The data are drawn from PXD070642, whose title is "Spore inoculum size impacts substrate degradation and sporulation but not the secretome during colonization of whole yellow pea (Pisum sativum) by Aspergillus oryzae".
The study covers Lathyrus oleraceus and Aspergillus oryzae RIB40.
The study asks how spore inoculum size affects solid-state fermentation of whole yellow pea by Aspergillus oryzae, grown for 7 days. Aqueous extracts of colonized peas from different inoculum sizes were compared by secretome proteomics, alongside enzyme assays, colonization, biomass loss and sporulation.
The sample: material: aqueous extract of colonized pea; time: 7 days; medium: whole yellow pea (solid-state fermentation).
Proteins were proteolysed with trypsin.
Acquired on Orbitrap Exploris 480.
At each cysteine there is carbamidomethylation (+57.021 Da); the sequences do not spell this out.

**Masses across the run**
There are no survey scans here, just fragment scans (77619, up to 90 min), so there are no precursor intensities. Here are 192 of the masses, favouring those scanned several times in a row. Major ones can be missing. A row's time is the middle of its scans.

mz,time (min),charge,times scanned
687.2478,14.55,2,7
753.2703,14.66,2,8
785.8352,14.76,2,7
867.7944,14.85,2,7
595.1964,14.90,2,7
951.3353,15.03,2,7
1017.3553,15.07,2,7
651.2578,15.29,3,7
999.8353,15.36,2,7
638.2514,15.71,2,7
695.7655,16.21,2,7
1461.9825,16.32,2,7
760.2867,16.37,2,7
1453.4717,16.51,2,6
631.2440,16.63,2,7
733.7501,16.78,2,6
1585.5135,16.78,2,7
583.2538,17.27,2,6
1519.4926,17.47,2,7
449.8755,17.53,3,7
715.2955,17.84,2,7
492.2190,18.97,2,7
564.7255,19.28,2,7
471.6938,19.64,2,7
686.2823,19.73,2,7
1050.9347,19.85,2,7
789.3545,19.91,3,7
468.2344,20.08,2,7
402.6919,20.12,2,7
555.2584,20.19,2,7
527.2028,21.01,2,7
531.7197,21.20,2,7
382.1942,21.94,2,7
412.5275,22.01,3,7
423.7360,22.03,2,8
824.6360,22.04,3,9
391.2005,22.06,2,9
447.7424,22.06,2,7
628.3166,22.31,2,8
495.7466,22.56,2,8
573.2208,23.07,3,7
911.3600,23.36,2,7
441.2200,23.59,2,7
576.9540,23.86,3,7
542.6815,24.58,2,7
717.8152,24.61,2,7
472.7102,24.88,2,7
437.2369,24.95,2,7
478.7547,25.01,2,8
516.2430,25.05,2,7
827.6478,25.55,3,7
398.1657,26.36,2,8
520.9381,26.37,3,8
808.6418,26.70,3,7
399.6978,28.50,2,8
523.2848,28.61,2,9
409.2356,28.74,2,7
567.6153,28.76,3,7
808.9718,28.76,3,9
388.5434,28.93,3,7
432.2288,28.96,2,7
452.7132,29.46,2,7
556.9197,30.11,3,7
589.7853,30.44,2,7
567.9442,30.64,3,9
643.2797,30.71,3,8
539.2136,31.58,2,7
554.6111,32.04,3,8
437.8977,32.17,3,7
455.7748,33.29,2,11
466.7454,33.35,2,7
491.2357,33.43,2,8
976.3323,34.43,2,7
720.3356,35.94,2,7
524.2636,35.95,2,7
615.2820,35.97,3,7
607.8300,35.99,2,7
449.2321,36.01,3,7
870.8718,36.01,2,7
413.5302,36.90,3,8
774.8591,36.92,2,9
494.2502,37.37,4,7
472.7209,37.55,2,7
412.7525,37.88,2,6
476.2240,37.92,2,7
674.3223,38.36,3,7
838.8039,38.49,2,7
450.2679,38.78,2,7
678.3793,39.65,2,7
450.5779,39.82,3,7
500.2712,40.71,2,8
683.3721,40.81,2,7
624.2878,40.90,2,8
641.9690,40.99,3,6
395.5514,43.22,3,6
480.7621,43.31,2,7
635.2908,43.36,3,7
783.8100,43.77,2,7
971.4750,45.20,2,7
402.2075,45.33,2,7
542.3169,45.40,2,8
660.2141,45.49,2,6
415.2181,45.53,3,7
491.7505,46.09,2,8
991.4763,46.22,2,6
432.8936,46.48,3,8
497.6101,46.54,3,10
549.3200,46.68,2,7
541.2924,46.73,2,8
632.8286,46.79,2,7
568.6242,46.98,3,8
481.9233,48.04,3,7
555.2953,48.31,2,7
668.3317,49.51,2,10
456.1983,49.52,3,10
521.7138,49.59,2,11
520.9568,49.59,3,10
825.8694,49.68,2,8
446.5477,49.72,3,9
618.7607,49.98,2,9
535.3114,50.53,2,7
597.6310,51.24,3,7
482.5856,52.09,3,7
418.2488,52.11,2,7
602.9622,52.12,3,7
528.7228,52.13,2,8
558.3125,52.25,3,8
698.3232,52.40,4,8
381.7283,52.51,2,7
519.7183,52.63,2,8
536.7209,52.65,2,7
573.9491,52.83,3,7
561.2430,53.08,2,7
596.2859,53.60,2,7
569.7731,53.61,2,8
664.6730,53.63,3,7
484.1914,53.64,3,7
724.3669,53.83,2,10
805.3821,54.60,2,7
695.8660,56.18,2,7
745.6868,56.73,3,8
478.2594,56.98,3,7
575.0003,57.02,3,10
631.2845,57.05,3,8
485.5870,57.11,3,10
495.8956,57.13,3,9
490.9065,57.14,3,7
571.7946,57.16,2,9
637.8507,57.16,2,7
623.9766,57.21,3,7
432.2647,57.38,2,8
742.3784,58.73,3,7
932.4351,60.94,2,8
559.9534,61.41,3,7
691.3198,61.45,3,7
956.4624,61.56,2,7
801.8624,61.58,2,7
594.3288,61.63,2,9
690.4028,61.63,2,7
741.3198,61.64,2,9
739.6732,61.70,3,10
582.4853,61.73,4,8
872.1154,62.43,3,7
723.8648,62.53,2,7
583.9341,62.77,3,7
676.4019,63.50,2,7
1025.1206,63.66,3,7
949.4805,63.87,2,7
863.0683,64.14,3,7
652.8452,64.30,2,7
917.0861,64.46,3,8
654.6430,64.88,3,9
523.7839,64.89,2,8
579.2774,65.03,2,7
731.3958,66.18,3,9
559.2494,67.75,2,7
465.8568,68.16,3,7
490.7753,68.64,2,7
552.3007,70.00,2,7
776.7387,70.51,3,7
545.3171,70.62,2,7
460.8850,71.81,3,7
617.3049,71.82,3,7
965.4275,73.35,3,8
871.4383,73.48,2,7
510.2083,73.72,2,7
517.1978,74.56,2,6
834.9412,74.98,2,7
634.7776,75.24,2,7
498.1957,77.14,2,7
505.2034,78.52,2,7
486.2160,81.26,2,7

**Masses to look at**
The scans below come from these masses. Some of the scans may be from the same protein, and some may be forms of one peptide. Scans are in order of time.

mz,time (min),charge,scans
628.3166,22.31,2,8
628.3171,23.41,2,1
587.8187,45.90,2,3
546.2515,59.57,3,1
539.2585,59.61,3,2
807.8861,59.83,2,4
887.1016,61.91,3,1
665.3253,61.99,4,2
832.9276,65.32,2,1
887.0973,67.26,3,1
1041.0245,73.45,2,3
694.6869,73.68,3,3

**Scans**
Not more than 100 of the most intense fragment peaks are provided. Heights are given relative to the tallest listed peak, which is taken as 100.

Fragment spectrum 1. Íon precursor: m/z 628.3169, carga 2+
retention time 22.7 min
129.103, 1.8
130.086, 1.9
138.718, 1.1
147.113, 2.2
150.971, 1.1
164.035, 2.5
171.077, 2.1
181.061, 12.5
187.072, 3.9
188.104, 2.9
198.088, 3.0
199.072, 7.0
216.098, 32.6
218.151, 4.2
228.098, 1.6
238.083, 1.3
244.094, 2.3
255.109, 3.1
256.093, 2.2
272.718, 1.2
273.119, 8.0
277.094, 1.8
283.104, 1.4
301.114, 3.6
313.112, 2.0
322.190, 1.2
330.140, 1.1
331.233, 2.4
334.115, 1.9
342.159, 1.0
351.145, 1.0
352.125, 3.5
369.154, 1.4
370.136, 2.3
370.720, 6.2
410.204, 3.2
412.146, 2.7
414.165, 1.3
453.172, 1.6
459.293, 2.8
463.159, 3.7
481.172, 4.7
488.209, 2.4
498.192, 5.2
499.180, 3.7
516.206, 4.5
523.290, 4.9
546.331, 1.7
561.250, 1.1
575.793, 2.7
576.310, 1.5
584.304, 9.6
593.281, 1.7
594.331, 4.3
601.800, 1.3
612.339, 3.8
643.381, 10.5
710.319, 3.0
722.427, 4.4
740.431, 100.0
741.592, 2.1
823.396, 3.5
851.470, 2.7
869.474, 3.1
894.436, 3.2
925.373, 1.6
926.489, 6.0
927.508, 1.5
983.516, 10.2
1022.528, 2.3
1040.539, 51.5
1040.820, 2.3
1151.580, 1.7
Top hit: SQGGGEPPSGALAK - near certain, 99%
From: Superoxide dismutase (AO090003001062, Q2UJV1)
Assigned peaks: 129.103 (y1-H2O), 130.086 (y1-NH3), 147.113 (y1), 187.072 (int(GE)), 188.104 (a2), 198.088 (b2-H2O), 199.072 (b2-NH3), 216.098 (b2), 218.151 (y2), 244.094 (int(GGE)), 255.109 (b3-H2O), 256.093 (b3-NH3), 273.119 (b3), 301.114 (int(GGGE)), 313.112 (b4-NH3), 322.190 (y7 2+), 330.140 (b4), 331.233 (y3), 369.154 (b5-H2O), 370.136 (b5-NH3), 370.720 (y8 2+), 410.204 (int(PPSGA)), 459.293 (y5), 488.209 (a6), 498.192 (b6-H2O), 499.180 (b6-NH3), 516.206 (b6), 523.290 (int(PPSGAL)), 546.331 (y6), 575.793 (y13-H2O 2+), 643.381 (y7), 710.319 (b8), 722.427 (y8-H2O), 740.431 (y8), 851.470 (y9-H2O), 869.474 (y9), 926.489 (y10), 983.516 (y11), 1022.528 (y12-H2O), 1040.539 (y12), 1151.580 (y13-NH3)

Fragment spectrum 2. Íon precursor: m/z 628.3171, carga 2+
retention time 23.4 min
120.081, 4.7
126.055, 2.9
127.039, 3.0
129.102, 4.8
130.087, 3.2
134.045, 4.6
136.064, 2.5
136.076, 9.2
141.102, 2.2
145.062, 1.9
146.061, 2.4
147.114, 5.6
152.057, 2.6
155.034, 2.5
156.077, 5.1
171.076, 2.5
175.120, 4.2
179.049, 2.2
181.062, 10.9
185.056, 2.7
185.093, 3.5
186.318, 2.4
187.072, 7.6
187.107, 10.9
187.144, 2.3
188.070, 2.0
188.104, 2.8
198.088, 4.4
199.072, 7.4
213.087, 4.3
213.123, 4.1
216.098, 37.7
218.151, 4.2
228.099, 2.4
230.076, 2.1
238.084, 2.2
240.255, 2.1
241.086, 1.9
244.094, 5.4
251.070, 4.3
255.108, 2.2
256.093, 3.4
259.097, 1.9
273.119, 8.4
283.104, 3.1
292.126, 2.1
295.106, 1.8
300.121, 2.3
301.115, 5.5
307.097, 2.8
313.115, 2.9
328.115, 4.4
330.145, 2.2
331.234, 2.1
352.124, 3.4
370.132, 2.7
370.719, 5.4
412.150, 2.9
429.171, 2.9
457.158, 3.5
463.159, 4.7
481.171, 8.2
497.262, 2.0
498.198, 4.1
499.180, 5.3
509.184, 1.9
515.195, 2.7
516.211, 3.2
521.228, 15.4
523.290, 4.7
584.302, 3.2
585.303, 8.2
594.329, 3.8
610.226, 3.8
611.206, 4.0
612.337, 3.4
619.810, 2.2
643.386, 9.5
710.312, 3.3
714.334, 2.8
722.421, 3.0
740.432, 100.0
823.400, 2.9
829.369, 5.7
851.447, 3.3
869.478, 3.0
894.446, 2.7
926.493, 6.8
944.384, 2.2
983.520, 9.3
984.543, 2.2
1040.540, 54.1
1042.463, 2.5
Same precursor as scan 1. The peaks in common include that scan's y3, y7, y8, y8 2+, y9, y10, y11 and y12.
Top hit: SQGGGEPPSGALAK - near certain, 99%
From: Superoxide dismutase (AO090003001062, Q2UJV1)
Assigned peaks: 129.102 (y1-H2O), 130.087 (y1-NH3), 145.062 (int(SG)), 147.114 (y1), 185.093 (int(PS)), 187.072 (int(GE)), 188.104 (a2), 198.088 (b2-H2O), 199.072 (b2-NH3), 216.098 (b2), 218.151 (y2), 244.094 (int(GGE)), 255.108 (b3-H2O), 256.093 (b3-NH3), 273.119 (b3), 301.115 (int(GGGE)), 313.115 (b4-NH3), 330.145 (b4), 331.234 (y3), 370.132 (b5-NH3), 370.719 (y8 2+), 498.198 (b6-H2O), 499.180 (b6-NH3), 516.211 (b6), 523.290 (int(PPSGAL)), 619.810 (p-NH3 2+), 643.386 (y7), 710.312 (b8), 722.421 (y8-H2O), 740.432 (y8), 851.447 (y9-H2O), 869.478 (y9), 926.493 (y10), 983.520 (y11), 1040.540 (y12)

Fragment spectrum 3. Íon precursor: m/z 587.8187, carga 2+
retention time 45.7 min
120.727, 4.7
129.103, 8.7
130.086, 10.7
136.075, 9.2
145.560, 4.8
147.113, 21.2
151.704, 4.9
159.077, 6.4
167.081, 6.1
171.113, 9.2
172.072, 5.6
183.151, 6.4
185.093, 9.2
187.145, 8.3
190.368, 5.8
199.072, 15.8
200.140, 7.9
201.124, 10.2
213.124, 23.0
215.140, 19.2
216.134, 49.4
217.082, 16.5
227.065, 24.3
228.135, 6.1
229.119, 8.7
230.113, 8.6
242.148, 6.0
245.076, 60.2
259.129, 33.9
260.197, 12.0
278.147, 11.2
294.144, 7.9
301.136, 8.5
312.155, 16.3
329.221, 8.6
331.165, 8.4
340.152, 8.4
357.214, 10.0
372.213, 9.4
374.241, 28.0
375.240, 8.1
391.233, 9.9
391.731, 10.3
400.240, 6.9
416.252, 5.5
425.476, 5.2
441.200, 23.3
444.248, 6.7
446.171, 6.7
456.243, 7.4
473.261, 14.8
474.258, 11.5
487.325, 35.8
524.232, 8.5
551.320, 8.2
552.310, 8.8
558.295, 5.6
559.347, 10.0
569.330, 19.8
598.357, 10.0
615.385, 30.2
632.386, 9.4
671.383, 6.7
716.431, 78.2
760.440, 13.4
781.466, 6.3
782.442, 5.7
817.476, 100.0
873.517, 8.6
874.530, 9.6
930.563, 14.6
Top hit: EDITTQINLK - near certain, 99%
From: Superoxide dismutase (AO090003001062, Q2UJV1)
Assigned peaks: 129.103 (y1-H2O), 130.086 (y1-NH3), 147.113 (y1), 187.145 (int(IT-CO)), 200.140 (int(IN-CO)), 201.124 (int(DI-CO)), 215.140 (int(IT)), 217.082 (a2), 227.065 (b2-H2O), 228.135 (int(IN)), 229.119 (int(DI)), 230.113 (int(TQ)), 242.148 (int(QI)), 245.076 (b2), 260.197 (y2), 340.152 (b3-H2O), 357.214 (y3-NH3), 374.241 (y3), 400.240 (y7-H2O 2+), 441.200 (b4-H2O), 444.248 (int(ITTQ)), 487.325 (y4), 598.357 (y5-NH3), 615.385 (y5), 716.431 (y6), 817.476 (y7), 930.563 (y8)

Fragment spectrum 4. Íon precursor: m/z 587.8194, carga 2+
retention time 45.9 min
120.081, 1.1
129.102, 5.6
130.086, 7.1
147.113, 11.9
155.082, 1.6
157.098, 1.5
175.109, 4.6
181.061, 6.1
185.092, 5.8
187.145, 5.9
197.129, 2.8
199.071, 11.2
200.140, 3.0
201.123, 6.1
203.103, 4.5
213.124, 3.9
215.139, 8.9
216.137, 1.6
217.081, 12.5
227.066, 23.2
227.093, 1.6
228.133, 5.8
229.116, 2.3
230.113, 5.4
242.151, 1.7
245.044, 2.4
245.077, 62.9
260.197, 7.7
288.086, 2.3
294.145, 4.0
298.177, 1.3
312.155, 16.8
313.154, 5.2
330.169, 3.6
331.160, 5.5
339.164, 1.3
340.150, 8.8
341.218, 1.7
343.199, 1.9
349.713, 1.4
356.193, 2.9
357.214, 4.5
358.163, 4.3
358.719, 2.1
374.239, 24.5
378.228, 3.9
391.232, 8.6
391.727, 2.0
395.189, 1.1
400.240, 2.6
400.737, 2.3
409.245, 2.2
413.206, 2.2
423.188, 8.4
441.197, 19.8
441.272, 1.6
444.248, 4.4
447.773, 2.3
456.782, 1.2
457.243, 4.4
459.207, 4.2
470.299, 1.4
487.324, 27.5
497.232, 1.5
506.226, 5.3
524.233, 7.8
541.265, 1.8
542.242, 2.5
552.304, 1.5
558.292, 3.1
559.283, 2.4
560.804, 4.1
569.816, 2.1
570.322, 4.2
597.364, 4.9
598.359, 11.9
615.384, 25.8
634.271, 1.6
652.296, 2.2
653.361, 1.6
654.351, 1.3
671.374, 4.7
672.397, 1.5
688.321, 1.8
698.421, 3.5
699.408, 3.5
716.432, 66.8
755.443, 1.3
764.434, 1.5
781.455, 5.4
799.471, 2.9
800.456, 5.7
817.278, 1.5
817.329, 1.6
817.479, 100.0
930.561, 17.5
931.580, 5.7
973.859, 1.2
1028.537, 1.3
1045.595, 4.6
Same precursor as scan 3 and at about the same time. Shared peaks include scan 3's y1, y2, y3, y4, y5, y6, y7 and y8.
Top hit: EDITTQINLK - near certain, 99%
From: Superoxide dismutase (AO090003001062, Q2UJV1)
Assigned peaks: 129.102 (y1-H2O), 130.086 (y1-NH3), 147.113 (y1), 175.109 (int(TT-CO)), 185.092 (int(TT-H2O)), 187.145 (int(IT-CO)), 197.129 (int(IT-H2O)), 200.140 (int(IN-CO)), 201.123 (int(DI-CO)), 203.103 (int(TT)), 215.139 (int(IT)), 217.081 (a2), 227.066 (b2-H2O), 228.133 (int(IN)), 229.116 (int(DI)), 230.113 (int(TQ)), 242.151 (int(QI)), 245.077 (b2), 260.197 (y2), 313.154 (int(TTQ-H2O)), 330.169 (a3), 331.160 (int(TTQ)), 340.150 (b3-H2O), 341.218 (int(INL)), 343.199 (int(TQI)), 349.713 (y6-H2O 2+), 356.193 (int(QIN)), 357.214 (y3-NH3), 358.163 (b3), 358.719 (y6 2+), 374.239 (y3), 400.240 (y7-H2O 2+), 409.245 (y7 2+), 441.197 (b4-H2O), 444.248 (int(ITTQ)), 456.782 (y8-H2O 2+), 457.243 (int(TQIN)), 459.207 (b4), 470.299 (y4-NH3), 487.324 (y4), 542.242 (b5-H2O), 598.359 (y5-NH3), 615.384 (y5), 688.321 (b6), 698.421 (y6-H2O), 699.408 (y6-NH3), 716.432 (y6), 799.471 (y7-H2O), 800.456 (y7-NH3), 817.479 (y7), 930.561 (y8), 1028.537 (b9), 1045.595 (y9)

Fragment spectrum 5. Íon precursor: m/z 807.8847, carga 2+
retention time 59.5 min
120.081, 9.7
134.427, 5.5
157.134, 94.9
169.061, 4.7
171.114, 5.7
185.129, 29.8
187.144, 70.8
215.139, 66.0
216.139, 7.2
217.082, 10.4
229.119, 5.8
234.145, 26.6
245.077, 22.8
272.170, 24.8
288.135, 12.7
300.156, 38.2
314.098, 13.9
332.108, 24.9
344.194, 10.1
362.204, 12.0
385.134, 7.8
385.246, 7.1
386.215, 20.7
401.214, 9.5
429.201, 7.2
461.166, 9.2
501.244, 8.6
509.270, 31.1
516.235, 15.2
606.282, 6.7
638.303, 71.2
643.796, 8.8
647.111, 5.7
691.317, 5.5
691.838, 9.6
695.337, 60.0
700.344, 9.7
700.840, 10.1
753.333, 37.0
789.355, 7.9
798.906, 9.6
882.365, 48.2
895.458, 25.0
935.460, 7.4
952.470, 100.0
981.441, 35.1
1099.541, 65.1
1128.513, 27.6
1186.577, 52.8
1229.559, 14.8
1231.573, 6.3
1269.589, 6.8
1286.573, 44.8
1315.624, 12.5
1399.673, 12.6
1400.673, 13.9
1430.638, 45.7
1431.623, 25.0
Top hit: AIDESFGSLGEFQSK - near certain, 99%
From: Superoxide dismutase (AO090003001062, Q2UJV1)
Assigned peaks: 120.081 (imm F), 157.134 (a2), 171.114 (int(LG)), 185.129 (b2), 217.082 (int(ES)), 229.119 (int(ID)), 234.145 (y2), 245.077 (int(DE)), 300.156 (b3), 314.098 (int(DES-H2O)), 332.108 (int(DES)), 344.194 (y3-H2O), 362.204 (y3), 429.201 (b4), 509.270 (y4), 516.235 (b5), 638.303 (y5), 695.337 (y6), 789.355 (b8-H2O), 895.458 (y8), 935.460 (y9-NH3), 952.470 (y9), 1099.541 (y10), 1186.577 (y11), 1315.624 (y12), 1430.638 (y13)

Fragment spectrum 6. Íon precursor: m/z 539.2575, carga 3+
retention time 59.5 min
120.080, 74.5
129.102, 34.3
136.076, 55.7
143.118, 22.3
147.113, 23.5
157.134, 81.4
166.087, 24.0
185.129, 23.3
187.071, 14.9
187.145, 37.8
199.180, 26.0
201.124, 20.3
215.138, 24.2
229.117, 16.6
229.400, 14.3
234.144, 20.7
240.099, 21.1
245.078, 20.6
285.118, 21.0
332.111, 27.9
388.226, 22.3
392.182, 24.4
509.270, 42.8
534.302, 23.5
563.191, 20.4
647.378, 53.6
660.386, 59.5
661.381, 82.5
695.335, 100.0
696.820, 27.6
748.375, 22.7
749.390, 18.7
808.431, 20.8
Top hit: AIDESFGSLGEFQSK selected as M+1 - very likely, 90%
From: Superoxide dismutase (AO090003001062, Q2UJV1)
Assigned peaks: 120.080 (imm F), 129.102 (y1-H2O), 147.113 (y1), 157.134 (a2), 185.129 (b2), 234.144 (y2), 332.111 (int(DES)), 509.270 (y4), 695.335 (y6), 808.431 (y7)

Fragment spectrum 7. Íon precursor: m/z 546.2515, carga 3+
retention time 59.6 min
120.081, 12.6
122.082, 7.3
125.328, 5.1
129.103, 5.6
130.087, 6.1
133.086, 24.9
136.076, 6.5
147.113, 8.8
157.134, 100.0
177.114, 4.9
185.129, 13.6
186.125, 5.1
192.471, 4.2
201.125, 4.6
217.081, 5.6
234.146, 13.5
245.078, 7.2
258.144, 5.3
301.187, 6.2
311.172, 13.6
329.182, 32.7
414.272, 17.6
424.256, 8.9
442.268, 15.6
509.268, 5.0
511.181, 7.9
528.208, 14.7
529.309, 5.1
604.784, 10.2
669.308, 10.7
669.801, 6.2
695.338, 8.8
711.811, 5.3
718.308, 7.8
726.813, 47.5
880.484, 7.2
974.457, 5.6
Compared with scan 5, this peptide measures about 21.98 Da heavier. Recurring here: scan 5's b2, y2 and y4. Shifted by that mass: that scan's y9 to 974.457.
Top hit: AIDESFGSLGEFQSK plus a sodium ion in place of a proton (+21.982 Da), site not determined - very likely, 90%
From: Superoxide dismutase (AO090003001062, Q2UJV1)
Assigned peaks: 120.081 (imm F), 129.103 (y1-H2O), 130.087 (y1-NH3), 147.113 (y1), 157.134 (a2), 185.129 (b2), 201.125 (int(SL)), 217.081 (int(ES)), 234.146 (y2), 245.078 (int(DE)), 258.144 (int(GSL)), 509.268 (y4), 604.784 (y11 2+), 669.308 (y12 2+), 718.308 (y13-NH3 2+), 726.813 (y13 2+), 974.457 (y9)

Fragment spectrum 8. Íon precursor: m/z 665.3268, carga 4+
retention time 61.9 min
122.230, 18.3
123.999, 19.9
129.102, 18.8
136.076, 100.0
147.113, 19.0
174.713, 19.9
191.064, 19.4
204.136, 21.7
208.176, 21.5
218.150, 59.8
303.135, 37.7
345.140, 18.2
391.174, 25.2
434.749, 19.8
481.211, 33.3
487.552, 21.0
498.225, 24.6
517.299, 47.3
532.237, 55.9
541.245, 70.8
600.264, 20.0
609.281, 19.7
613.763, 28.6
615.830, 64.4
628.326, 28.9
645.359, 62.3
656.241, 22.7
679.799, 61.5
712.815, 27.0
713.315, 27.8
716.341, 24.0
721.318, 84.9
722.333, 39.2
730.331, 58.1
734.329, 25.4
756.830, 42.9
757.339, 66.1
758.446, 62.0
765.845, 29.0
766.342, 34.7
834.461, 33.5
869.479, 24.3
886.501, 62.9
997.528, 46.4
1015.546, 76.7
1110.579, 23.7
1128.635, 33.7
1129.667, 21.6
Top hit: NHHQTYVNSYNTAIEQLQEAVAK - near certain, 99%
From: Superoxide dismutase (AO090003001062, Q2UJV1)
Assigned peaks: 129.102 (y1-H2O), 136.076 (imm Y), 147.113 (y1), 218.150 (y2), 391.174 (b6 2+), 434.749 (y8-H2O 2+), 517.299 (y5), 532.237 (b9-H2O 2+), 541.245 (b9 2+), 600.264 (b5-H2O), 628.326 (y6-NH3), 645.359 (y6), 679.799 (b11 2+), 721.318 (b12-H2O 2+), 730.331 (b12 2+), 756.830 (b13-H2O 2+), 757.339 (b13-H2O 2+ M+1), 758.446 (y7), 765.845 (b13 2+), 766.342 (b13 2+ M+1), 869.479 (y8-NH3), 886.501 (y8), 997.528 (y9-H2O), 1015.546 (y9), 1128.635 (y10)

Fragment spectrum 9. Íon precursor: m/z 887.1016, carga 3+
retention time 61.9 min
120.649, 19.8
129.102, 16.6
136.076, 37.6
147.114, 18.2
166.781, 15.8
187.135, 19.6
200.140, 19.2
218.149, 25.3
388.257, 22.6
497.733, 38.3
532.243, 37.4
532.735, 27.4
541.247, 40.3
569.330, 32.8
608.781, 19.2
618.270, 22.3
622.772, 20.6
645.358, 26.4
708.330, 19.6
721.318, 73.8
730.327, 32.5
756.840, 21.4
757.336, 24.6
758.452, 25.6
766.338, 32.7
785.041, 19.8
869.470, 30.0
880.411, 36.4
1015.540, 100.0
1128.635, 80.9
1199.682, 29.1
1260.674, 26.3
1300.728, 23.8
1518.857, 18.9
Top hit: NHHQTYVNSYNTAIEQLQEAVAK selected as M+1 - near certain, 98%
From: Superoxide dismutase (AO090003001062, Q2UJV1)
Assigned peaks: 129.102 (y1-H2O), 136.076 (imm Y), 147.114 (y1), 200.140 (y2-H2O), 218.149 (y2), 388.257 (y4), 497.733 (b8 2+), 532.243 (b9-H2O 2+), 532.735 (b9-NH3 2+), 541.247 (b9 2+), 618.270 (b5), 622.772 (b10 2+), 645.358 (y6), 721.318 (b12-H2O 2+), 730.327 (b12 2+), 756.840 (b13-H2O 2+), 757.336 (b13-NH3 2+), 758.452 (y7), 869.470 (y8-NH3), 880.411 (b7), 1015.540 (y9), 1128.635 (y10), 1199.682 (y11), 1300.728 (y12)

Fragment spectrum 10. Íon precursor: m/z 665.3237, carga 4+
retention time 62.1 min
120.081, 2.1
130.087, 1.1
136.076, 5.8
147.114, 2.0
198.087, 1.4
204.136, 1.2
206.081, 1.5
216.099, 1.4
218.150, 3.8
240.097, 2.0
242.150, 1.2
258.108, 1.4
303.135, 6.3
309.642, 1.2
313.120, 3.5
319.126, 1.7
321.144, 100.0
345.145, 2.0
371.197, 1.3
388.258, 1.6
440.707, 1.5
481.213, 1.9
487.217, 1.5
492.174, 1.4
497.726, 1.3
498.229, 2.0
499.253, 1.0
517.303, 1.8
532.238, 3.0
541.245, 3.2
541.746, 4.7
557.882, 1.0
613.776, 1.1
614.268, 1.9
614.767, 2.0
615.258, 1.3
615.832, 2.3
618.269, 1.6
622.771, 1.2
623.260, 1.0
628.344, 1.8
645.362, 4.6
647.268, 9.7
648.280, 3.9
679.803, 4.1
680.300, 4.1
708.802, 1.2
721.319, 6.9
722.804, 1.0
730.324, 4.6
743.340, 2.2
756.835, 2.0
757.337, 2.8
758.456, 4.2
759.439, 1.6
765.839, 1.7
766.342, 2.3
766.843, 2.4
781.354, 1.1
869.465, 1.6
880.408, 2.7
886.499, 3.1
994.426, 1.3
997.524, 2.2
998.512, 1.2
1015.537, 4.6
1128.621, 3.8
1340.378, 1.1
Same precursor as scan 8 and at about the same time. Shared peaks include scan 8's b13 2+, y1, y2, y5, y6, y8, y9 and y10.
Top hit: NHHQTYVNSYNTAIEQLQEAVAK - near certain, 99%
From: Superoxide dismutase (AO090003001062, Q2UJV1)
Assigned peaks: 130.087 (y1-NH3), 136.076 (imm Y), 147.114 (y1), 218.150 (y2), 242.150 (int(AVA)), 309.642 (b5 2+), 388.258 (y4), 440.707 (b7 2+), 487.217 (b12 3+), 497.726 (b8 2+), 499.253 (int(EQLQ)), 517.303 (y5), 532.238 (b9-H2O 2+), 541.245 (b9 2+), 613.776 (b10-H2O 2+), 614.268 (b10-NH3 2+), 614.767 (b10-NH3 2+ M+1), 618.269 (b5), 622.771 (b10 2+), 645.362 (y6), 679.803 (b11 2+), 680.300 (b11 2+ M+1), 721.319 (b12-H2O 2+), 730.324 (b12 2+), 756.835 (b13-H2O 2+), 757.337 (b13-NH3 2+), 765.839 (b13 2+), 766.342 (b13 2+ M+1), 766.843 (b13 2+ M+2), 781.354 (b20 3+), 869.465 (y8-NH3), 880.408 (b7), 886.499 (y8), 997.524 (y9-H2O), 998.512 (y9-NH3), 1015.537 (y9), 1128.621 (y10)

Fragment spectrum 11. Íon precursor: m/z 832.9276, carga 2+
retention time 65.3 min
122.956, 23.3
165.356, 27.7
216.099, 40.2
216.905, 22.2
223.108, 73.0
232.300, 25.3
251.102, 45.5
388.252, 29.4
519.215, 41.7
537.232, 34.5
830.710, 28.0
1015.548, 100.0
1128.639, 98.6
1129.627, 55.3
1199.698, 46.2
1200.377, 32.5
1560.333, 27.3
Relative to scan 10, this peptide measures about 993.43 Da lighter. The peaks in common include scan 10's y4, y9 and y10.
Top hit: SYNTAIEQLQEAVAK - very likely, 90%
From: Superoxide dismutase (AO090003001062, Q2UJV1)
Assigned peaks: 216.099 (int(NT)), 223.108 (a2), 251.102 (b2), 388.252 (y4), 519.215 (b5-H2O), 537.232 (b5), 1015.548 (y9), 1128.639 (y10)

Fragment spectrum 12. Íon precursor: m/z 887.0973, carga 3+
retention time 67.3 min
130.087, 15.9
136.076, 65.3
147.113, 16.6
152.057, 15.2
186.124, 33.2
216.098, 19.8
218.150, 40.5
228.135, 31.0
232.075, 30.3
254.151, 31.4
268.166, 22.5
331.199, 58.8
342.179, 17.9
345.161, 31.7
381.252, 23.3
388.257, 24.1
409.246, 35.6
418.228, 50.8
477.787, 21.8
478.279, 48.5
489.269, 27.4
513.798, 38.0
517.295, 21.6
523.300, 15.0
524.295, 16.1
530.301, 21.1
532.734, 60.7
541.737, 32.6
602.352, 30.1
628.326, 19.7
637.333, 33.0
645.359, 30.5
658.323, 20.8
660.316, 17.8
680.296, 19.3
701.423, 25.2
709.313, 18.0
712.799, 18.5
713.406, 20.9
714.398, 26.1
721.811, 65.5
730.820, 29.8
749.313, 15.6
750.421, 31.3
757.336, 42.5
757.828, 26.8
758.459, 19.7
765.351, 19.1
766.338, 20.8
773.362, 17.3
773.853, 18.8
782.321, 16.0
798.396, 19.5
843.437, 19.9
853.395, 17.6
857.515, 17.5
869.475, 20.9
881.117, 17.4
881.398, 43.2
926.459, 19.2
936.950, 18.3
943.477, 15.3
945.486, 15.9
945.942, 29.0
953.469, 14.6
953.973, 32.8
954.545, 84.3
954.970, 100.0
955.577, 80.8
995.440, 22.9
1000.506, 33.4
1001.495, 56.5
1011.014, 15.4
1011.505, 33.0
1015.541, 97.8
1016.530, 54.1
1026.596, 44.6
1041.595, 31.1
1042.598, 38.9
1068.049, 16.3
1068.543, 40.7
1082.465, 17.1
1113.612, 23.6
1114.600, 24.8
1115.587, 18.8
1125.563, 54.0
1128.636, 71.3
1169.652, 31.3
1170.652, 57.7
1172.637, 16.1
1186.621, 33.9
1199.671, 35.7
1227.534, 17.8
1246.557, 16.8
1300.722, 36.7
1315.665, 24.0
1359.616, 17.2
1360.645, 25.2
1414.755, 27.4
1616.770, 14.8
Compared with scan 8, this peptide measures about 0.99 Da heavier. Shared peaks include that scan's y1, y2, y5, y6, y9 and y10. Moved by the same mass, divided by the ion's charge: scan 8's b9 2+ to 541.737, b11 2+ to 680.296, b12 2+ to 730.820, b13 2+ to 766.338.
Top hit: N[Deamidated]HHQTYVNSYNTAIEQLQEAVAK - likely, 70%; or NHHQ[Deamidated]TYVNSYNTAIEQLQEAVAK - long shot, 20%
These differ only in where the modification sits.
From: Superoxide dismutase (AO090003001062, Q2UJV1)
Assigned peaks under the best match: 130.087 (y1-NH3), 136.076 (imm Y), 147.113 (y1), 218.150 (y2), 388.257 (y4), 517.295 (y5), 532.734 (b9-H2O 2+), 541.737 (b9 2+), 628.326 (y6-NH3), 645.359 (y6), 680.296 (b11 2+), 721.811 (b12-H2O 2+), 730.820 (b12 2+), 757.336 (b13-H2O 2+), 757.828 (b13-NH3 2+), 766.338 (b13 2+), 782.321 (b6), 853.395 (a7), 869.475 (y8-NH3), 881.398 (b7), 995.440 (b8), 1015.541 (y9), 1082.465 (b9), 1128.636 (y10), 1199.671 (y11), 1227.534 (b10-H2O), 1300.722 (y12), 1414.755 (y13)

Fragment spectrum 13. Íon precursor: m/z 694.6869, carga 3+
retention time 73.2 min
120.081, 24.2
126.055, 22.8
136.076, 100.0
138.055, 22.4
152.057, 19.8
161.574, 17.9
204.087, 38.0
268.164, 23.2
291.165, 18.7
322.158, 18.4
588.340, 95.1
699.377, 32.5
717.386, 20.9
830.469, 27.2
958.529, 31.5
Top hit: ATLPDLAYDYGALEPSISGK selected as M+1 - very likely, 90%
From: Superoxide dismutase (AO090003001062, Q2UJV1)
Assigned peaks: 136.076 (imm Y), 291.165 (y3), 588.340 (y6), 699.377 (y7-H2O), 717.386 (y7), 830.469 (y8), 958.529 (y10)

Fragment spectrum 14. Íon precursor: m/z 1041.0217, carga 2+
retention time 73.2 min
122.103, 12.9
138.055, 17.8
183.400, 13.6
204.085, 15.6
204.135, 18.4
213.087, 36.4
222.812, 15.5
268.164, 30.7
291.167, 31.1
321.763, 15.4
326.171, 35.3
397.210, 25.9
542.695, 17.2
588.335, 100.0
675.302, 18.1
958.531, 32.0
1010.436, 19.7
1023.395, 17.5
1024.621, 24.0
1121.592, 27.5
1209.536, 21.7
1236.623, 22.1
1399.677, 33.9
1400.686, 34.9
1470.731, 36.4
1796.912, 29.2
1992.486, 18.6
Top hit: ATLPDLAYDYGALEPSISGK - very likely, 90%
From: Superoxide dismutase (AO090003001062, Q2UJV1)
Assigned peaks: 204.135 (y2), 213.087 (int(PD)), 268.164 (b3-H2O), 291.167 (y3), 326.171 (int(LPD)), 397.210 (int(PDLA)), 588.335 (y6), 675.302 (int(PDLAYD)), 958.531 (y10), 1121.592 (y11), 1236.623 (y12), 1399.677 (y13), 1400.686 (y13 M+1), 1470.731 (y14)

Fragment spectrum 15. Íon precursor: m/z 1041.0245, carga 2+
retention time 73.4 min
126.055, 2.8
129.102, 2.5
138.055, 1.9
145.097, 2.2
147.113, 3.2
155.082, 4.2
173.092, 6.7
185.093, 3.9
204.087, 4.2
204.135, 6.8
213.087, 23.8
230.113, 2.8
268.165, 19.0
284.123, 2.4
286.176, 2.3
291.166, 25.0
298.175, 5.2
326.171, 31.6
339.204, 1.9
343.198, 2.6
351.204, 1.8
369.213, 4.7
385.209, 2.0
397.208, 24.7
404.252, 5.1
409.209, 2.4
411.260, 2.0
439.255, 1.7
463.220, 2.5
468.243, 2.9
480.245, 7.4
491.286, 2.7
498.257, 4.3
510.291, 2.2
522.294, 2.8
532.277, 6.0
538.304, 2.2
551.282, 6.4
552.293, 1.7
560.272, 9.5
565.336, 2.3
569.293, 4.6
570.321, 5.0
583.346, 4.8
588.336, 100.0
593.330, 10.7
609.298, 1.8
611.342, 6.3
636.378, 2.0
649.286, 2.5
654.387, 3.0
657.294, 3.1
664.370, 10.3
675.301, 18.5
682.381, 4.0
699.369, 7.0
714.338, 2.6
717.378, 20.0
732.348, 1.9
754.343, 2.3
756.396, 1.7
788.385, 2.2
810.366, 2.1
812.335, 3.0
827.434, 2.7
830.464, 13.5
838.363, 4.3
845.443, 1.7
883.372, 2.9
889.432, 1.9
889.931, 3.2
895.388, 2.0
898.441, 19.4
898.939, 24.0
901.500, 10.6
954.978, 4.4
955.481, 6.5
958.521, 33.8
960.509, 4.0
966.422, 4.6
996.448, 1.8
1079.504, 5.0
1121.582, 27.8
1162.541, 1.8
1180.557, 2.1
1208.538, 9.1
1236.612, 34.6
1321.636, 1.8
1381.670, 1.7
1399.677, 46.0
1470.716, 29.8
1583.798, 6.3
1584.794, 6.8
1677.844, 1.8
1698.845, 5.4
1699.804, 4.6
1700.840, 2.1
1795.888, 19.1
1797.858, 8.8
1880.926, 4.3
The same precursor as scan 14 and at about the same time. The peaks in common include scan 14's y2, y3, y6, y10, y11, y12, y13 and y14.
Top hit: ATLPDLAYDYGALEPSISGK - near certain, 99%
From: Superoxide dismutase (AO090003001062, Q2UJV1)
Assigned peaks: 129.102 (y1-H2O), 145.097 (a2), 147.113 (y1), 155.082 (b2-H2O), 173.092 (b2), 185.093 (int(PS)), 204.135 (y2), 213.087 (int(PD)), 268.165 (b3-H2O), 286.176 (b3), 291.166 (y3), 298.175 (int(PSI)), 326.171 (int(LPD)), 385.209 (int(PSIS)), 397.208 (int(PDLA)), 404.252 (y4), 439.255 (int(LPDL)), 463.220 (int(DLAY)), 480.245 (b5-H2O), 491.286 (y5), 498.257 (b5), 552.293 (y11-H2O 2+), 560.272 (int(PDLAY)), 570.321 (y6-H2O), 583.346 (a6), 588.336 (y6), 593.330 (b6-H2O), 611.342 (b6), 654.387 (a7), 664.370 (b7-H2O), 675.301 (int(PDLAYD)), 682.381 (b7), 699.369 (y7-H2O), 717.378 (y7), 827.434 (b8-H2O), 830.464 (y8), 845.443 (b8), 889.432 (y17-H2O 2+), 889.931 (y17-NH3 2+), 898.441 (y17 2+), 898.939 (y17 2+ M+1), 901.500 (y9), 954.978 (y18 2+), 955.481 (y18 2+ M+1), 958.521 (y10), 1121.582 (y11), 1162.541 (b11-H2O), 1180.557 (b11), 1236.612 (y12), 1381.670 (y13-H2O), 1399.677 (y13), 1470.716 (y14), 1583.798 (y15), 1584.794 (y15 M+1), 1795.888 (y17)

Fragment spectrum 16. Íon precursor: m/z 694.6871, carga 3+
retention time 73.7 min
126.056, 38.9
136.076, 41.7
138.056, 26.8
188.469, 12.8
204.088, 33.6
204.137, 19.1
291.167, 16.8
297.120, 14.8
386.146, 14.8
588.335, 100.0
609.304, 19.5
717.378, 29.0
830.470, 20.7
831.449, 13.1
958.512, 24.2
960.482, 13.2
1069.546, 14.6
Top hit: ATLPDLAYDYGALEPSISGK selected as M+1 - very likely, 90%
From: Superoxide dismutase (AO090003001062, Q2UJV1)
Assigned peaks: 136.076 (imm Y), 204.137 (y2), 291.167 (y3), 588.335 (y6), 717.378 (y7), 830.470 (y8), 958.512 (y10), 960.482 (b9)

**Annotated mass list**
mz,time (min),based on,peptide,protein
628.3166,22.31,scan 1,SQGGGEPPSGALAK,Superoxide dismutase (Q2UJV1)
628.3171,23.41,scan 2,SQGGGEPPSGALAK,Superoxide dismutase (Q2UJV1)
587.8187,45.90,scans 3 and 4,EDITTQINLK,Superoxide dismutase (Q2UJV1)
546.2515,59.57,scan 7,"AIDESFGSLGEFQSK, carrying a sodium ion in place of a proton (+21.982 Da) at an undetermined site",Superoxide dismutase (Q2UJV1)
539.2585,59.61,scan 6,AIDESFGSLGEFQSK selected as M+1,Superoxide dismutase (Q2UJV1)
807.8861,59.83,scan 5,AIDESFGSLGEFQSK,Superoxide dismutase (Q2UJV1)
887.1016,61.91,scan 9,NHHQTYVNSYNTAIEQLQEAVAK selected as M+1,Superoxide dismutase (Q2UJV1)
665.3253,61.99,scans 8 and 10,NHHQTYVNSYNTAIEQLQEAVAK,Superoxide dismutase (Q2UJV1)
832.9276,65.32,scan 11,SYNTAIEQLQEAVAK,Superoxide dismutase (Q2UJV1)
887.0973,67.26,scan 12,N[Deamidated]HHQTYVNSYNTAIEQLQEAVAK (site uncertain),Superoxide dismutase (Q2UJV1)
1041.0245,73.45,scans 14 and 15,ATLPDLAYDYGALEPSISGK,Superoxide dismutase (Q2UJV1)
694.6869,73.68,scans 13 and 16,ATLPDLAYDYGALEPSISGK selected as M+1,Superoxide dismutase (Q2UJV1)

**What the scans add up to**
- Scans 1, 2, 3, 4, 5, 6, 7, 8, 9, 10, 11, 12, 13, 14, 15 and 16: 6 peptides of Superoxide dismutase (AO090003001062, Q2UJV1). These scans cover residues 37-56, 64-96 and 120-148 of its 230 residues.